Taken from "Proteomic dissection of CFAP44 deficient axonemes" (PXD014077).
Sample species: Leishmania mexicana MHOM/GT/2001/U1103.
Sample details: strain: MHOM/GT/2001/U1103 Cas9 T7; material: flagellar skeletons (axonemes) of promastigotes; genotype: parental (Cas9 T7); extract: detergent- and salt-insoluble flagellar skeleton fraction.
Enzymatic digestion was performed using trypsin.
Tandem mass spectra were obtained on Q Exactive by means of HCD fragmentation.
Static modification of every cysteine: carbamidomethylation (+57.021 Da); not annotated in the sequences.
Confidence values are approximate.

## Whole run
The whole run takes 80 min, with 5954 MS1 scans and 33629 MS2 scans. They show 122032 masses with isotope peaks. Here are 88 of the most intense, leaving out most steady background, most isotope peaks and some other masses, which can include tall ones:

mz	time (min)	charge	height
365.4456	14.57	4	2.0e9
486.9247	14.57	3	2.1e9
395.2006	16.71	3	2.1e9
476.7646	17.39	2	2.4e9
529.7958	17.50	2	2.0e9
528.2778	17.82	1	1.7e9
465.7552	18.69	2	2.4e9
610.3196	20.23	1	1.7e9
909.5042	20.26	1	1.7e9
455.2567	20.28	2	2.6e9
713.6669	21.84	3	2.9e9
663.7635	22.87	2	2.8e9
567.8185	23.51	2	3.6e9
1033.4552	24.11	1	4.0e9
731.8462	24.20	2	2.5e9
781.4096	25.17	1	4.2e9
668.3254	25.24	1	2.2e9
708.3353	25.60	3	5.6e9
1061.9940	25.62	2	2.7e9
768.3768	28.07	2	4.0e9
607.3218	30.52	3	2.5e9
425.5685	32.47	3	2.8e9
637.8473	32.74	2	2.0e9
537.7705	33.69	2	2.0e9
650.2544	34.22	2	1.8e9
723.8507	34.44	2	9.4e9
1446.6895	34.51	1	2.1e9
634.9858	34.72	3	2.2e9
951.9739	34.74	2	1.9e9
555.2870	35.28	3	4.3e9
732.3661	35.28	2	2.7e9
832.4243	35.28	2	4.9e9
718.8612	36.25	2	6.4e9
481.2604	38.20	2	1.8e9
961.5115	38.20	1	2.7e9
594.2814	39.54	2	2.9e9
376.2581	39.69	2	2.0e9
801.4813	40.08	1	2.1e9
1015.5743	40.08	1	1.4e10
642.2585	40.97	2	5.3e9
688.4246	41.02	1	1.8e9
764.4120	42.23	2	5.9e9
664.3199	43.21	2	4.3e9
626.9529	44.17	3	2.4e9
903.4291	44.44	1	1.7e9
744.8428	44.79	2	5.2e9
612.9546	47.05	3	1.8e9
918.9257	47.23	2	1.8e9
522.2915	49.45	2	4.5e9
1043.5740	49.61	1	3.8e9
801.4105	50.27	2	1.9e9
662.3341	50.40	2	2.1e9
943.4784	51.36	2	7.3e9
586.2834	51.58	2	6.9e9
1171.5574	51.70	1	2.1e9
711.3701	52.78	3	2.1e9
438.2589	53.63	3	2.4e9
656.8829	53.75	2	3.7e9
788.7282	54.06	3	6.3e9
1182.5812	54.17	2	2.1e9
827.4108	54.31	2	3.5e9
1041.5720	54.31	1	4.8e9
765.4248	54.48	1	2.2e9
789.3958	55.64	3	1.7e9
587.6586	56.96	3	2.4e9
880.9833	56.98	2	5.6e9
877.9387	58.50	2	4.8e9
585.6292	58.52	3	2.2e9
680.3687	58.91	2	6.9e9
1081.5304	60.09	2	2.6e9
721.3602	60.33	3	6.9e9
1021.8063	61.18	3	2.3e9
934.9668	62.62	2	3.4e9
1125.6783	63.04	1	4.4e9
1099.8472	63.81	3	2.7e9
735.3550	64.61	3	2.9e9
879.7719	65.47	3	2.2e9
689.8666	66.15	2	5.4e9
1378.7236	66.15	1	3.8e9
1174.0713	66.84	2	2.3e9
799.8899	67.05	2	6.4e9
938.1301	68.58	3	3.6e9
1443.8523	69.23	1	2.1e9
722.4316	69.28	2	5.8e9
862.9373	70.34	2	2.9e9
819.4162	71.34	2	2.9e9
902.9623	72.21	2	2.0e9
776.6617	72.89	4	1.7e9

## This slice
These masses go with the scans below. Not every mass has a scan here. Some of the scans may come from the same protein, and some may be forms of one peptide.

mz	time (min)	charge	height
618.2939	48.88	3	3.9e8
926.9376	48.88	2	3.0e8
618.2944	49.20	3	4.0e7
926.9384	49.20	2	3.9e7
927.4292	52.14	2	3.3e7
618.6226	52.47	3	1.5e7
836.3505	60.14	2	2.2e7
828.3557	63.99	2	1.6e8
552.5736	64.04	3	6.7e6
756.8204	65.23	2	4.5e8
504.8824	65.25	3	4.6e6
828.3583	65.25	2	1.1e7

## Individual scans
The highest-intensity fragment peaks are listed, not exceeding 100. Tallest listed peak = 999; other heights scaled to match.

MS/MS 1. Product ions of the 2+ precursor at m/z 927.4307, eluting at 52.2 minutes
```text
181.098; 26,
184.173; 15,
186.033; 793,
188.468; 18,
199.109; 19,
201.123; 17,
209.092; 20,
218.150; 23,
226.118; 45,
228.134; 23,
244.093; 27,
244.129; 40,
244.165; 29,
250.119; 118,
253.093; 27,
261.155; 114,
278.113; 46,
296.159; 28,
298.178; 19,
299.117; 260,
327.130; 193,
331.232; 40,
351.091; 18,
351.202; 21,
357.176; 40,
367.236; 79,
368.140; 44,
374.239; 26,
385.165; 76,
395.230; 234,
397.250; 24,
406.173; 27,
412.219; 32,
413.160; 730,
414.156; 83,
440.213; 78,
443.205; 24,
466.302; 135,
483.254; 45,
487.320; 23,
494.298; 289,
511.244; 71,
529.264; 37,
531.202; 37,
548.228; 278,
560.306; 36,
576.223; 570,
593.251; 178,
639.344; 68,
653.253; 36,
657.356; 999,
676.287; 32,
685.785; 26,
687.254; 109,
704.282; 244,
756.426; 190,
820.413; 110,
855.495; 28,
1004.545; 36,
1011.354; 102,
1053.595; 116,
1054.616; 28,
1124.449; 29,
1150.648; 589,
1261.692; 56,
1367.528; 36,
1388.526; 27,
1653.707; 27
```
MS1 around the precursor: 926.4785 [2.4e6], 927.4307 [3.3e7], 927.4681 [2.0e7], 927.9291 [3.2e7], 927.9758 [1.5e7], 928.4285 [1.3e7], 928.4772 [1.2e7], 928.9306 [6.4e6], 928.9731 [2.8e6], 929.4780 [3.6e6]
Assignments: y(2) 261.155, y(3) 374.239, y(4) 487.320, b(2) 253.093, b(6) 653.253, b(9) 1011.354, b(10) 1124.449, b(12) 1367.528, y(2)-NH3 244.129
Rank 1: HN[+0.9840]GDLDDDQLQDLINK - 70%
Source protein: Flagellar attachment zone protein 1 conserved domain-containing protein (LMXM_26_1960, E9AYH6), if the peptide is right

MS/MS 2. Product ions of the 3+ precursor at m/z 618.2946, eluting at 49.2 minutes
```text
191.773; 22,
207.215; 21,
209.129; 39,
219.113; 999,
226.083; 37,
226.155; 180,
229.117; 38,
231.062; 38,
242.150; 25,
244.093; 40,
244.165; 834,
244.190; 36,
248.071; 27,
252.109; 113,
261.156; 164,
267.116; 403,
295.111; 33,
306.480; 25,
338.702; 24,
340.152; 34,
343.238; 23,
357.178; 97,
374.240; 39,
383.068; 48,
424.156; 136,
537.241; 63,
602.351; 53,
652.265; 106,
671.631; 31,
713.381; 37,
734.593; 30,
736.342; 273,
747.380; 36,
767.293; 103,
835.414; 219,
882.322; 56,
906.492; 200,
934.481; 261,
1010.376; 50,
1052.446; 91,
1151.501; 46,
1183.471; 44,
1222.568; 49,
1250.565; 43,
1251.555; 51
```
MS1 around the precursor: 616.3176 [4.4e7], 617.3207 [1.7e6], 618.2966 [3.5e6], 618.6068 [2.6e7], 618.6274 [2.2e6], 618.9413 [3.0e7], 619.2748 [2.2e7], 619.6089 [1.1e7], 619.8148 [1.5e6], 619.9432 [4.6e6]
Assignments: y(2) 261.156, y(3) 374.240, y(4)++ 244.165, y(5) 602.351, b(2) 252.109, b(4) 424.156, b(5) 537.241, b(6) 652.265, b(7) 767.293, b(8) 882.322, b(9) 1010.376, y(6)-NH3 713.381, int(DQL) 357.178
Rank 1: HNGDLDDDQLQDLINK - 99%
Source protein: Flagellar attachment zone protein 1 conserved domain-containing protein (LMXM_26_1960, E9AYH6)

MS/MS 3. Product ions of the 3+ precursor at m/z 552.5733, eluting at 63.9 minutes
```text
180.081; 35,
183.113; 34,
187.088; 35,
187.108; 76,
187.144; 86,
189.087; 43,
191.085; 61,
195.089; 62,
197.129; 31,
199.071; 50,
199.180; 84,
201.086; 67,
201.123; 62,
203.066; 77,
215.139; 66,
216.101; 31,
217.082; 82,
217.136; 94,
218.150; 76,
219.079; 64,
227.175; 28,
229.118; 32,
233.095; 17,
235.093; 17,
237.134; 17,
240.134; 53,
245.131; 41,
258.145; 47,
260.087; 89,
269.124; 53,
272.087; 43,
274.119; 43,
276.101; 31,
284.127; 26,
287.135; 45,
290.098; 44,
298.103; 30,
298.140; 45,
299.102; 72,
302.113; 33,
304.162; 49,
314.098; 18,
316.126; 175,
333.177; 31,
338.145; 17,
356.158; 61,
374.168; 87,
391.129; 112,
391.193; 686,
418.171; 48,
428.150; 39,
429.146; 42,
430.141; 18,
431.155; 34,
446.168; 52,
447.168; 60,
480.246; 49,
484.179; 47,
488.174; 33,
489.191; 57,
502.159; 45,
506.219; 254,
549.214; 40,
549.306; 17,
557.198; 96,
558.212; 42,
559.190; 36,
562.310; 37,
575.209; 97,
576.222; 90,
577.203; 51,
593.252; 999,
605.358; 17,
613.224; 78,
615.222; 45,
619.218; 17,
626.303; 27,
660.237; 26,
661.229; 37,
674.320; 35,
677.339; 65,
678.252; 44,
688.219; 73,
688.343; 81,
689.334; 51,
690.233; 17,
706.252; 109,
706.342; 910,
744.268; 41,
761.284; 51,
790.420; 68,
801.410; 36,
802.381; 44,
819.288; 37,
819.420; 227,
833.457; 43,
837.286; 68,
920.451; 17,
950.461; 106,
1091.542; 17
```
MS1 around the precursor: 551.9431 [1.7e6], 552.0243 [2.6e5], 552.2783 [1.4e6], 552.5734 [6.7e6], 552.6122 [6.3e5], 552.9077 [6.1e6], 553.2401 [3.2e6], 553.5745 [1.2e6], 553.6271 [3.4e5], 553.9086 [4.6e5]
Assignments: y(2) 304.162, y(3) 391.193, y(4) 506.219, y(5) 593.252, y(6) 706.342, y(7) 819.420, y(8) 950.461, b(2) 219.079, b(3) 276.101, b(4) 391.129, b(5) 577.203, b(6) 706.252, b(7) 837.286, y(2)-NH3 287.135, y(3)-NH3 374.168, y(4)-NH3 489.191, y(5)-NH3 576.222, y(7)-H2O 801.410, b(5)-H2O 559.190, b(7)-H2O 819.288, a(2) 191.085, a(5) 549.214, a(6) 678.252, int(LS-H2O) 183.113, int(SE-CO) 189.087, int(SE-H2O) 199.071, int(IL-CO) 199.180, int(LS) 201.123, int(SD) 203.066, int(SE) 217.082, int(MI-CO) 217.136, int(IL) 227.175, int(MI) 245.131, int(SGD) 260.087, int(SDS-H2O) 272.087, int(DW-CO) 274.119, int(SDS) 290.098, int(DW) 302.113, int(WE) 316.126, int(DWE) 431.155, int(SGDW) 446.168, int(WEM) 447.168, int(GDWE) 488.174
Rank 1: MSGDWEMILSDSER - 99%
Source protein: Flagellar attachment zone protein 1 conserved domain-containing protein (LMXM_26_1960, E9AYH6)

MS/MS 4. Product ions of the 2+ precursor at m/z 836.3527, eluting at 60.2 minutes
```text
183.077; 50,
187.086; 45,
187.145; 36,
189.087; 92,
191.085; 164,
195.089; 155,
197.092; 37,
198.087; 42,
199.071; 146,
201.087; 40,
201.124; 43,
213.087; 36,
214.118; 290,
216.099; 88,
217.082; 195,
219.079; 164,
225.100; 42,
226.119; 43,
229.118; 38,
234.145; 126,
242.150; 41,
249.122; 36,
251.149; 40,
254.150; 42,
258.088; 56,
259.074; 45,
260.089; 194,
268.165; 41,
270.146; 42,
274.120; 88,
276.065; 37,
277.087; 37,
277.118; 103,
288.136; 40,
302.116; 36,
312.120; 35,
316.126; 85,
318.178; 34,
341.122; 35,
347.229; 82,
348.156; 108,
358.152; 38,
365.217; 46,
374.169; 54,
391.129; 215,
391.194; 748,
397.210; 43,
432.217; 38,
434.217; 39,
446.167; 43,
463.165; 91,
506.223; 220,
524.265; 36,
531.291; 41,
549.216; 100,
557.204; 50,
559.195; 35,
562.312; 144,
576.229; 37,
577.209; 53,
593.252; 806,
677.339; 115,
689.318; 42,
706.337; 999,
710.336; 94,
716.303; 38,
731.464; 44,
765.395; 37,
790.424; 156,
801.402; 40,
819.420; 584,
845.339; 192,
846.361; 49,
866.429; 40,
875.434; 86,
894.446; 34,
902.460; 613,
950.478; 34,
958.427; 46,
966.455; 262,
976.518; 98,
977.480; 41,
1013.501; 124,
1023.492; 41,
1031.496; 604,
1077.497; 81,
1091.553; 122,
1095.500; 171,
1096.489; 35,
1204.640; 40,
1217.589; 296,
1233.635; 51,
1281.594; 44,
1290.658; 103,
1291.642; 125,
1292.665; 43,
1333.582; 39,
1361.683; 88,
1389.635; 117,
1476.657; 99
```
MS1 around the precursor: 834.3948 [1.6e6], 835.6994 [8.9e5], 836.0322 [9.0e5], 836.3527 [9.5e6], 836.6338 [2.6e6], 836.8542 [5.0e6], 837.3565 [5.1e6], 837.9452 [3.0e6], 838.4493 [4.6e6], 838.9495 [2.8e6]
Against scan 3, this peptide measures about 15.99 Da heavier. Shared peaks include scan 3's b(2), b(4), b(5), y(3), y(4), y(5), y(6) and y(7). Moved by the same mass: that scan's y(8) to 966.455.
Assignments: y(3) 391.194, y(4) 506.223, y(5) 593.252, y(6) 706.337, y(7) 819.420, y(8) 966.455, y(9) 1095.500, b(2) 219.079, b(4) 391.129, b(5) 577.209, y(3)-NH3 374.169, y(5)-NH3 576.229, y(8)-CH4SO 902.460, y(9)-CH4SO 1031.496, y(9)-H2O 1077.497, y(12)-CH4SO 1389.635, y(13)-CH4SO 1476.657, b(3)-H2O 258.088, b(5)-H2O 559.195, a(2) 191.085, a(5) 549.216, int(SE-CO) 189.087, int(SE-H2O) 199.071, int(LS) 201.124, int(SE) 217.082, int(EM[+15.9949]-H2O) 259.074, int(SGD) 260.089, int(DW-CO) 274.120, int(EM[+15.9949]) 277.087, int(DW) 302.116, int(SGDW) 446.167, int(WEM[+15.9949]) 463.165
Rank 1: MSGDWEM[+15.9949]ILSDSER - 99%
Source protein: Flagellar attachment zone protein 1 conserved domain-containing protein (LMXM_26_1960, E9AYH6)

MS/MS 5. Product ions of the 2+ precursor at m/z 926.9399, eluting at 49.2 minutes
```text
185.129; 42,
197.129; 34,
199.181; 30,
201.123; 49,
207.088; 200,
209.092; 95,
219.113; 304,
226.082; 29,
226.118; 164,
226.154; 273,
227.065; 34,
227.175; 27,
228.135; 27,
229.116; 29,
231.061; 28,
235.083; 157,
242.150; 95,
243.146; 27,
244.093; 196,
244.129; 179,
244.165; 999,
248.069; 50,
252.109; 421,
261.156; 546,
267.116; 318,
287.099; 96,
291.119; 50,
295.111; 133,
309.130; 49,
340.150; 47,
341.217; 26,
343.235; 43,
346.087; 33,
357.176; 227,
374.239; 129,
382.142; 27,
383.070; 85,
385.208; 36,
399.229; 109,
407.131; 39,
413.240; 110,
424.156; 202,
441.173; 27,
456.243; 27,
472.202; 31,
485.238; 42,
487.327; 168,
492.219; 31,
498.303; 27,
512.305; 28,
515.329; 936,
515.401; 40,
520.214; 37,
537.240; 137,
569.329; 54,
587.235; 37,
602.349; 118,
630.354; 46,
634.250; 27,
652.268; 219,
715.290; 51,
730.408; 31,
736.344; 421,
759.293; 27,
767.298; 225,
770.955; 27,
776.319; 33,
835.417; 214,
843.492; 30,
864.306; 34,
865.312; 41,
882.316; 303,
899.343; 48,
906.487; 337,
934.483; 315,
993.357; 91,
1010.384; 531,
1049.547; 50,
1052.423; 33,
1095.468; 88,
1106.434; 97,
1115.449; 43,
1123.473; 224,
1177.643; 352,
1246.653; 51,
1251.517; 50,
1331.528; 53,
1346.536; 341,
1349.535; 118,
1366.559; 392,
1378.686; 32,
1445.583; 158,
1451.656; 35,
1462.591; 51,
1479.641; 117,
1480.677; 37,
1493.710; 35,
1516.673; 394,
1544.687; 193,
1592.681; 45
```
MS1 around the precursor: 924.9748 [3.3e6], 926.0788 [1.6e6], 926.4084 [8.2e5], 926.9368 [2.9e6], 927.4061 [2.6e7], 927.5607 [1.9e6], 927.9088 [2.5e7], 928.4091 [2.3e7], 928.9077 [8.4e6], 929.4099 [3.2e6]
The same neutral mass as scan 2, in a different charge state and at about the same time. The peaks in common include scan 2's b(5), b(6), b(7), b(8), b(9), y(2), y(3) and y(5).
Assignments: y(2) 261.156, y(3) 374.239, y(4) 487.327, y(5) 602.349, y(6) 730.408, y(7) 843.492, b(2) 252.109, b(3) 309.130, b(4) 424.156, b(5) 537.240, b(6) 652.268, b(7) 767.298, b(8) 882.316, b(9) 1010.384, b(10) 1123.473, b(11) 1251.517, b(12) 1366.559, b(13) 1479.641, y(2)-H2O 243.146, y(2)-NH3 244.129, b(2)-NH3 235.083, b(3)-H2O 291.119, b(4)-NH3 407.131, b(5)-NH3 520.214, b(6)-H2O 634.250, b(8)-H2O 864.306, b(9)-NH3 993.357, b(10)-NH3 1106.434, b(12)-NH3 1349.535, b(13)-NH3 1462.591, a(10) 1095.468, int(NGD) 287.099, int(LIN) 341.217, int(DDD) 346.087, int(DQL) 357.176, int(DLIN) 456.243, int(DDQL) 472.202, int(DQLQ) 485.238
Rank 1: HNGDLDDDQLQDLINK - 99%
Source protein: Flagellar attachment zone protein 1 conserved domain-containing protein (LMXM_26_1960, E9AYH6)

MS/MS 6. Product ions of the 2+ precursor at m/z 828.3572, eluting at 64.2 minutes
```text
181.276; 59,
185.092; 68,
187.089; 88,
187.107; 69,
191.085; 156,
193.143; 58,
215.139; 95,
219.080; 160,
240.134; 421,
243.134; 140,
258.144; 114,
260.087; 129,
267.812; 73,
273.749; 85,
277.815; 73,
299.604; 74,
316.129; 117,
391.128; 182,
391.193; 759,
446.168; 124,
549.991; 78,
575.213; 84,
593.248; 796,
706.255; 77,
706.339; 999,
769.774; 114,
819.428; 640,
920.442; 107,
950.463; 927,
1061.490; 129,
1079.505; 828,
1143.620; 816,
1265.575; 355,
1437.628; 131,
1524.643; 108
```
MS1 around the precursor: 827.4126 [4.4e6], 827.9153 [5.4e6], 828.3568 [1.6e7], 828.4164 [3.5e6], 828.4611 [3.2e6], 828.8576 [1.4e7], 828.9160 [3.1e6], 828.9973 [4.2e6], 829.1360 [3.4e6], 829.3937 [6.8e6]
Same neutral mass as scan 3, at another charge and at about the same time. The peaks in common include that scan's b(2), b(4), b(6), y(3), y(5), y(6), y(7) and y(8).
Assignments: y(3) 391.193, y(5) 593.248, y(6) 706.339, y(7) 819.428, y(8) 950.463, y(9) 1079.505, y(10) 1265.575, y(12) 1437.628, y(13) 1524.643, b(2) 219.080, b(4) 391.128, b(6) 706.255, y(9)-H2O 1061.490, a(2) 191.085, int(SGD) 260.087, int(WE) 316.129, int(SGDW) 446.168
Rank 1: MSGDWEMILSDSER - 99%
Source protein: Flagellar attachment zone protein 1 conserved domain-containing protein (LMXM_26_1960, E9AYH6)

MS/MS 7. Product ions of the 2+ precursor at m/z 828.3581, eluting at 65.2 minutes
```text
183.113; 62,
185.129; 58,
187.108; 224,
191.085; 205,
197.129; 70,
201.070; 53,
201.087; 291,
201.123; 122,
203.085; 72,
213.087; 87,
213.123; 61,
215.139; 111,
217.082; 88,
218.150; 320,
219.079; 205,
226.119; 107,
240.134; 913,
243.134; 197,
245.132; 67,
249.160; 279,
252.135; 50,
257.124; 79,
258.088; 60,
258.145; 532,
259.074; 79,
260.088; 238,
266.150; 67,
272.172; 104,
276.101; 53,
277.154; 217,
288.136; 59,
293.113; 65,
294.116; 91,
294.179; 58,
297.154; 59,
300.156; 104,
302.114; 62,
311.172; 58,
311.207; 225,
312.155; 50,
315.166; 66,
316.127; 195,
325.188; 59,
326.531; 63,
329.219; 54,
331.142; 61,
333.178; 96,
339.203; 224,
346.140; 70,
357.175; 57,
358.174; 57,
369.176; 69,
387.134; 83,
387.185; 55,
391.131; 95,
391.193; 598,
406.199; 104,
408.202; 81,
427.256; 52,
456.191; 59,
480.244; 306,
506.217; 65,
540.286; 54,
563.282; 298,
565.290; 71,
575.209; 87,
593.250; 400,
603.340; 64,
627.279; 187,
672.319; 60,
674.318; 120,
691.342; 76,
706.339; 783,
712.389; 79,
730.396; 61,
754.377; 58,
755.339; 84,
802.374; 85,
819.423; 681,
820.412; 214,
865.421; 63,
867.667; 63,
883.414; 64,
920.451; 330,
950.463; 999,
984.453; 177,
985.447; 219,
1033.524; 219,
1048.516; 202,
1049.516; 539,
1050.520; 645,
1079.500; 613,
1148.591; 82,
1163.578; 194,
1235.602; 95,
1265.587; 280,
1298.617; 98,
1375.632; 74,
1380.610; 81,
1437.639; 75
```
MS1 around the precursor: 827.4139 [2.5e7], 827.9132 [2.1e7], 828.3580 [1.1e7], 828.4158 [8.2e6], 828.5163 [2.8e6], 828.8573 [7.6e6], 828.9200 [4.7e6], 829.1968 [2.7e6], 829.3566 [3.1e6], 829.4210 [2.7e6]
Same precursor as scan 6. Shared peaks include that scan's y(3), y(5), y(6), y(7), y(8), y(9), y(10) and y(12).
Assignments: y(3) 391.193, y(4) 506.217, y(5) 593.250, y(6) 706.339, y(7) 819.423, y(8) 950.463, y(9) 1079.500, y(10) 1265.587, y(11) 1380.610, y(12) 1437.639, b(2) 219.079, b(3) 276.101, b(4) 391.131, b(2)-H2O 201.070, b(3)-H2O 258.088, a(2) 191.085, int(SGD) 260.088
Rank 1: MSGDWEMILSDSER - 99%
Source protein: Flagellar attachment zone protein 1 conserved domain-containing protein (LMXM_26_1960, E9AYH6)

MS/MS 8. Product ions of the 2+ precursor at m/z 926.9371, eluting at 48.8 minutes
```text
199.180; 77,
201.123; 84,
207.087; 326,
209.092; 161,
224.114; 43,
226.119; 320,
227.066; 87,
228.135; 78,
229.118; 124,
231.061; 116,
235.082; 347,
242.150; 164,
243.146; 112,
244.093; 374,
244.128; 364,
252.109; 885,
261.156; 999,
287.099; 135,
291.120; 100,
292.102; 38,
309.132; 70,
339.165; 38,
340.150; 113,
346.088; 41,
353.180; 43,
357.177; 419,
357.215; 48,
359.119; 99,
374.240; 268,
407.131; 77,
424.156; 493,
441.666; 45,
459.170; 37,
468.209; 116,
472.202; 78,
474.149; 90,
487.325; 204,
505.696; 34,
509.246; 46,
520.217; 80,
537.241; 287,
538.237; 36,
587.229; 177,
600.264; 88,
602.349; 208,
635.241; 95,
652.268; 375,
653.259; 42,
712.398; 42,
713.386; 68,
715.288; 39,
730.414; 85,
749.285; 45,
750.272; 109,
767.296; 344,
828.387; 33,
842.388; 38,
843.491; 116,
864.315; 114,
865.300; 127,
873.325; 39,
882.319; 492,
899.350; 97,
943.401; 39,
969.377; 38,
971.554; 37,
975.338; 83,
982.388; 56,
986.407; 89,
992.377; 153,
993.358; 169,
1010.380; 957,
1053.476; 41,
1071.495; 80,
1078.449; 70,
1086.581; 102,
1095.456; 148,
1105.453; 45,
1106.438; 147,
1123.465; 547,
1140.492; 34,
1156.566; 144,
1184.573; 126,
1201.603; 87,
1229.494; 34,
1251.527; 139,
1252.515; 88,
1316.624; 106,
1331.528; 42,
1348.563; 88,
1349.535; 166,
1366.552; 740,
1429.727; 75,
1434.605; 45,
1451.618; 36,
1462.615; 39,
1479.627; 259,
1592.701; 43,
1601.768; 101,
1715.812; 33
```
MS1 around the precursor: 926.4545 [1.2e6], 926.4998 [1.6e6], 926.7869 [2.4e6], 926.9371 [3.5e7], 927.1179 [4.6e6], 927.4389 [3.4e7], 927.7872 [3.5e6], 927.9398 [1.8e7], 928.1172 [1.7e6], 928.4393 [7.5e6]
Same neutral mass as scan 2, in a different charge state and at about the same time. Shared peaks include that scan's b(5), b(6), b(7), b(8), b(9), y(2), y(3) and y(5).
Assignments: y(2) 261.156, y(3) 374.240, y(4) 487.325, y(5) 602.349, y(6) 730.414, y(7) 843.491, y(8) 971.554, y(9) 1086.581, y(10) 1201.603, y(11) 1316.624, y(12) 1429.727, y(14) 1601.768, y(15) 1715.812, b(2) 252.109, b(3) 309.132, b(4) 424.156, b(5) 537.241, b(6) 652.268, b(7) 767.296, b(8) 882.319, b(8)++ 441.666, b(9) 1010.380, b(9)++ 505.696, b(10) 1123.465, b(11) 1251.527, b(12) 1366.552, b(13) 1479.627, b(14) 1592.701, y(2)-H2O 243.146, y(2)-NH3 244.128, y(3)-NH3 357.215, y(6)-H2O 712.398, y(6)-NH3 713.386, y(10)-NH3 1184.573, b(2)-NH3 235.082, b(3)-H2O 291.120, b(3)-NH3 292.102, b(4)-NH3 407.131, b(5)-NH3 520.217, b(6)-NH3 635.241, b(7)-H2O 749.285, b(7)-NH3 750.272, b(8)-H2O 864.315, b(8)-NH3 865.300, b(9)-H2O 992.377, b(9)-NH3 993.358, b(10)-H2O 1105.453, b(10)-NH3 1106.438, b(12)-NH3 1349.535, b(13)-NH3 1462.615, a(2) 224.114, a(5) 509.246, a(9) 982.388, int(DL-CO) 201.123, int(IN) 228.135, int(DL) 229.118, int(DD) 231.061, int(QL) 242.150, int(DQ) 244.093, int(NGD) 287.099, int(DDD) 346.088, int(DQL) 357.177, int(DDQ) 359.119, int(DLDD) 459.170, int(DDQL) 472.202, int(DDDQ) 474.149
Rank 1: HNGDLDDDQLQDLINK - 99%
Source protein: Flagellar attachment zone protein 1 conserved domain-containing protein (LMXM_26_1960, E9AYH6)

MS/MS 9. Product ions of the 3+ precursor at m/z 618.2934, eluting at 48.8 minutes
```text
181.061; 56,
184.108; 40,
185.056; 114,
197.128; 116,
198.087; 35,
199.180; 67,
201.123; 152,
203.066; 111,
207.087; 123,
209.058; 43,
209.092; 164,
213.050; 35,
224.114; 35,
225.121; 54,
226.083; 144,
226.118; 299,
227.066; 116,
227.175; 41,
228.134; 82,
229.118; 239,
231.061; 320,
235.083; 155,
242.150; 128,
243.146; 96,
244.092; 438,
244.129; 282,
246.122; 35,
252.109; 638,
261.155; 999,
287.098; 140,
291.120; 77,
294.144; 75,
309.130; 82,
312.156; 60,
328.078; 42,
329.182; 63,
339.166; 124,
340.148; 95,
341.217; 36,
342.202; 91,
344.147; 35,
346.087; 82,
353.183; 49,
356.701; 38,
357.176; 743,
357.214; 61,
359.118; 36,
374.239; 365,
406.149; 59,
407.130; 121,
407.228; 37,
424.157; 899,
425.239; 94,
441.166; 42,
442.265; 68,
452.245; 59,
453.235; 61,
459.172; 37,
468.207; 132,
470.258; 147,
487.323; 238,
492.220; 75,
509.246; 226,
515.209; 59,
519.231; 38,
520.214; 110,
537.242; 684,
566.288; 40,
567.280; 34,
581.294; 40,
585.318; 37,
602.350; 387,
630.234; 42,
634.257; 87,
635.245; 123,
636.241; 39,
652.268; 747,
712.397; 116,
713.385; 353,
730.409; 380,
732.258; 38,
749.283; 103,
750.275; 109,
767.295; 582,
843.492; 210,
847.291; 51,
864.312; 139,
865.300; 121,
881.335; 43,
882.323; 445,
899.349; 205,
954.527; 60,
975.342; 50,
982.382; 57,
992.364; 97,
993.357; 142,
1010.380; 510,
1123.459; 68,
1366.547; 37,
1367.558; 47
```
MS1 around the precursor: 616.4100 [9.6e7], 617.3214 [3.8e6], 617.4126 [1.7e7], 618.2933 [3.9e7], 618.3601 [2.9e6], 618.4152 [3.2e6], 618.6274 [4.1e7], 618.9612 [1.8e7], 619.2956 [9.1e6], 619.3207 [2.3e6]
The same neutral mass as scan 8, at another charge and at about the same time. Shared peaks include that scan's b(10), b(12), y(2), y(3), y(4), y(5), y(6) and y(7).
Assignments: y(2) 261.155, y(3) 374.239, y(4) 487.323, y(5) 602.350, y(6) 730.409, y(7) 843.492, b(2) 252.109, b(3) 309.130, b(4) 424.157, b(5) 537.242, b(6) 652.268, b(7) 767.295, b(8) 882.323, b(9) 1010.380, b(10) 1123.459, b(12) 1366.547, y(2)-H2O 243.146, y(2)-NH3 244.129, y(3)-NH3 357.214, y(5)-NH3 585.318, y(6)-H2O 712.397, y(6)-NH3 713.385, y(6)-H2O++ 356.701, y(8)-NH3 954.527, b(2)-NH3 235.083, b(3)-H2O 291.120, b(4)-H2O 406.149, b(4)-NH3 407.130, b(5)-H2O 519.231, b(5)-NH3 520.214, b(6)-H2O 634.257, b(6)-NH3 635.245, b(7)-H2O 749.283, b(7)-NH3 750.275, b(8)-H2O 864.312, b(8)-NH3 865.300, b(9)-H2O 992.364, b(9)-NH3 993.357, a(2) 224.114, a(5) 509.246, a(9) 982.382, int(LI-CO) 199.180, int(DL-CO) 201.123, int(DD-CO) 203.066, int(LI) 227.175, int(IN) 228.134, int(DL) 229.118, int(DD) 231.061, int(QL) 242.150, int(DQ) 244.092, int(NGD) 287.098, int(LIN) 341.217, int(DLI) 342.202, int(DLD) 344.147, int(DDD) 346.087, int(DQL) 357.176, int(DDQ) 359.118, int(DLDD) 459.172, int(LQDL) 470.258, b(12) 13C 1367.558
Rank 1: HNGDLDDDQLQDLINK - 99%
Source protein: Flagellar attachment zone protein 1 conserved domain-containing protein (LMXM_26_1960, E9AYH6)

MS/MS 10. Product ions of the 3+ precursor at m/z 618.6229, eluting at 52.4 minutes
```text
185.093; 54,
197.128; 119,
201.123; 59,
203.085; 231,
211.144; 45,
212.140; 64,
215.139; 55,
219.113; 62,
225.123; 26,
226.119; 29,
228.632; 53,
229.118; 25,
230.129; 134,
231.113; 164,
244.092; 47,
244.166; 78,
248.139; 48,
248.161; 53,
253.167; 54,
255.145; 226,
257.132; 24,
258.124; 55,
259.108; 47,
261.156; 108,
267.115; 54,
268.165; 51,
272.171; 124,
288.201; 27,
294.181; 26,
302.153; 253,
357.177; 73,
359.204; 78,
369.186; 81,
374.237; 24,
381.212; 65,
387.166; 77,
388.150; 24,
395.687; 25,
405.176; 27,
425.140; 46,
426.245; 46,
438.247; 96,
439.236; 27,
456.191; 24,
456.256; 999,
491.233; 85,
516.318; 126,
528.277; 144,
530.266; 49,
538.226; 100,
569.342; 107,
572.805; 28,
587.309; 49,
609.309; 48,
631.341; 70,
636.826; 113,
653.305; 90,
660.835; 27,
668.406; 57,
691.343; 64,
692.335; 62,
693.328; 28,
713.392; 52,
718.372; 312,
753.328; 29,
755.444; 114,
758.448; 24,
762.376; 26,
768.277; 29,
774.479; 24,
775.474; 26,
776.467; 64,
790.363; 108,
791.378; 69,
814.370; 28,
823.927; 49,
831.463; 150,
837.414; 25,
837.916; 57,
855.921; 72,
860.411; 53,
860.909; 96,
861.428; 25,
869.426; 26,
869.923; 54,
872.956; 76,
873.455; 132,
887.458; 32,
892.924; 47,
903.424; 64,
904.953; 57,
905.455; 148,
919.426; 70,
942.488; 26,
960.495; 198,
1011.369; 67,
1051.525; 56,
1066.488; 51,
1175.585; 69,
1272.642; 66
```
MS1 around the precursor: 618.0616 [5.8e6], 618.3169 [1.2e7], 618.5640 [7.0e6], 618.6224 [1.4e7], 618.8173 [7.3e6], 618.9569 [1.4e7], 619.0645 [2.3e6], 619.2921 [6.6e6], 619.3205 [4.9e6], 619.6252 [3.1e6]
Assignments: y(2) 261.156, y(3) 374.237, y(4)++ 244.166, b(4) 425.140, b(5) 538.226, b(7) 768.277, b(9) 1011.369, y(6)-NH3 713.392
Rank 1: HN[+0.9840]GDLDDDQLQDLINK - 50%
Source protein: Flagellar attachment zone protein 1 conserved domain-containing protein (LMXM_26_1960, E9AYH6), if the peptide is right

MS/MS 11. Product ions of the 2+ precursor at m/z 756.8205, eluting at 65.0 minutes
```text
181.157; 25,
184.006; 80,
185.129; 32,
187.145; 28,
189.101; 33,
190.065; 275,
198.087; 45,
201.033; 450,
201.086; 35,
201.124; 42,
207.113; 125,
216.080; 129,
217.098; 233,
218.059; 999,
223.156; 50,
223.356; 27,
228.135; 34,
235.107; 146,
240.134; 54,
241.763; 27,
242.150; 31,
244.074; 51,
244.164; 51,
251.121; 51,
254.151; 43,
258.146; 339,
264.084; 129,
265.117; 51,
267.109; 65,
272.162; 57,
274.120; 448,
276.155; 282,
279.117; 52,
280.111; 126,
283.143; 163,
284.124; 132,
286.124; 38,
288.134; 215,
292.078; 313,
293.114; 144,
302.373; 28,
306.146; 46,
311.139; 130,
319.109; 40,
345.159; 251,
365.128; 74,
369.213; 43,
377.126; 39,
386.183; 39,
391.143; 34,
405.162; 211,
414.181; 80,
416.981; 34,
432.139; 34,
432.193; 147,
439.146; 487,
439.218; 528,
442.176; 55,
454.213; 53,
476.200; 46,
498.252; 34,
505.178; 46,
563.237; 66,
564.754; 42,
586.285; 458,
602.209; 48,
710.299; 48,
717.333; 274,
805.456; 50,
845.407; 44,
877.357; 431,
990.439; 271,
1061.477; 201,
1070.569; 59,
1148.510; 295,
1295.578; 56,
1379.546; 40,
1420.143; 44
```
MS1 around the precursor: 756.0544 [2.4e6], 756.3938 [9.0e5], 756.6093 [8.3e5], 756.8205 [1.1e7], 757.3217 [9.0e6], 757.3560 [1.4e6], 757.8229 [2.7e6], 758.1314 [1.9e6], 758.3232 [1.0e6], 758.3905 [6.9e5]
Assignments: y(2) 276.155, y(3) 439.218, y(4) 586.285, y(5) 717.333, y(6) 877.357, y(7) 990.439, y(8) 1061.477, y(9) 1148.510, y(10) 1295.578, b(2) 218.059, b(3) 365.128, y(2)-H2O 258.146, a(2) 190.065, int(AL) 185.129, int(FS-CO) 207.113, int(FS-H2O) 217.098, int(FS) 235.107, int(MF-CO) 251.121, int(SAL-H2O) 254.151, int(CM-CO) 264.084, int(YE-CO) 265.117, int(SAL) 272.162, int(LC) 274.120, int(MF) 279.117, int(FY-CO) 283.143, int(FSA-H2O) 288.134, int(CM) 292.078, int(YE) 293.114, int(FSA) 306.146, int(FY) 311.139, int(ALC) 345.159, int(LCM) 405.162, int(SALC) 432.193, int(CMF) 439.146, int(MFY) 442.176, int(ALCM) 476.200, int(CMFY) 602.209
Rank 1: GCFSALCMFYEK - 99%
Source protein: Flagellar attachment zone protein 1 conserved domain-containing protein (LMXM_26_1960, E9AYH6)

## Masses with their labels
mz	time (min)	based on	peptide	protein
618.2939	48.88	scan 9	HNGDLDDDQLQDLINK	Flagellar attachment zone protein 1 conserved domain-containing protein (E9AYH6)
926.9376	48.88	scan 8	HNGDLDDDQLQDLINK	Flagellar attachment zone protein 1 conserved domain-containing protein (E9AYH6)
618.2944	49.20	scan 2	HNGDLDDDQLQDLINK	Flagellar attachment zone protein 1 conserved domain-containing protein (E9AYH6)
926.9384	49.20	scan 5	HNGDLDDDQLQDLINK	Flagellar attachment zone protein 1 conserved domain-containing protein (E9AYH6)
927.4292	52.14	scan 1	HN[+0.9840]GDLDDDQLQDLINK (uncertain)	Flagellar attachment zone protein 1 conserved domain-containing protein (E9AYH6), if the peptide is right
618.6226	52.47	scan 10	HN[+0.9840]GDLDDDQLQDLINK (only a guess)	Flagellar attachment zone protein 1 conserved domain-containing protein (E9AYH6), if the peptide is right
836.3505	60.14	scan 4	MSGDWEM[+15.9949]ILSDSER	Flagellar attachment zone protein 1 conserved domain-containing protein (E9AYH6)
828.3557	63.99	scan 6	MSGDWEMILSDSER	Flagellar attachment zone protein 1 conserved domain-containing protein (E9AYH6)
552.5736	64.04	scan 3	MSGDWEMILSDSER	Flagellar attachment zone protein 1 conserved domain-containing protein (E9AYH6)
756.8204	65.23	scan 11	GCFSALCMFYEK	Flagellar attachment zone protein 1 conserved domain-containing protein (E9AYH6)
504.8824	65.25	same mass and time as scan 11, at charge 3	GCFSALCMFYEK	Flagellar attachment zone protein 1 conserved domain-containing protein (E9AYH6)
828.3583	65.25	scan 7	MSGDWEMILSDSER	Flagellar attachment zone protein 1 conserved domain-containing protein (E9AYH6)

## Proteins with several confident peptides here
- Scans 2, 3, 4, 5, 6, 7, 8, 9 and 11: 3 peptides of Flagellar attachment zone protein 1 conserved domain-containing protein (LMXM_26_1960, E9AYH6). These scans cover residues 518-531 and 572-599 of its 801 residues. Scans 1 and 10 may belong here too.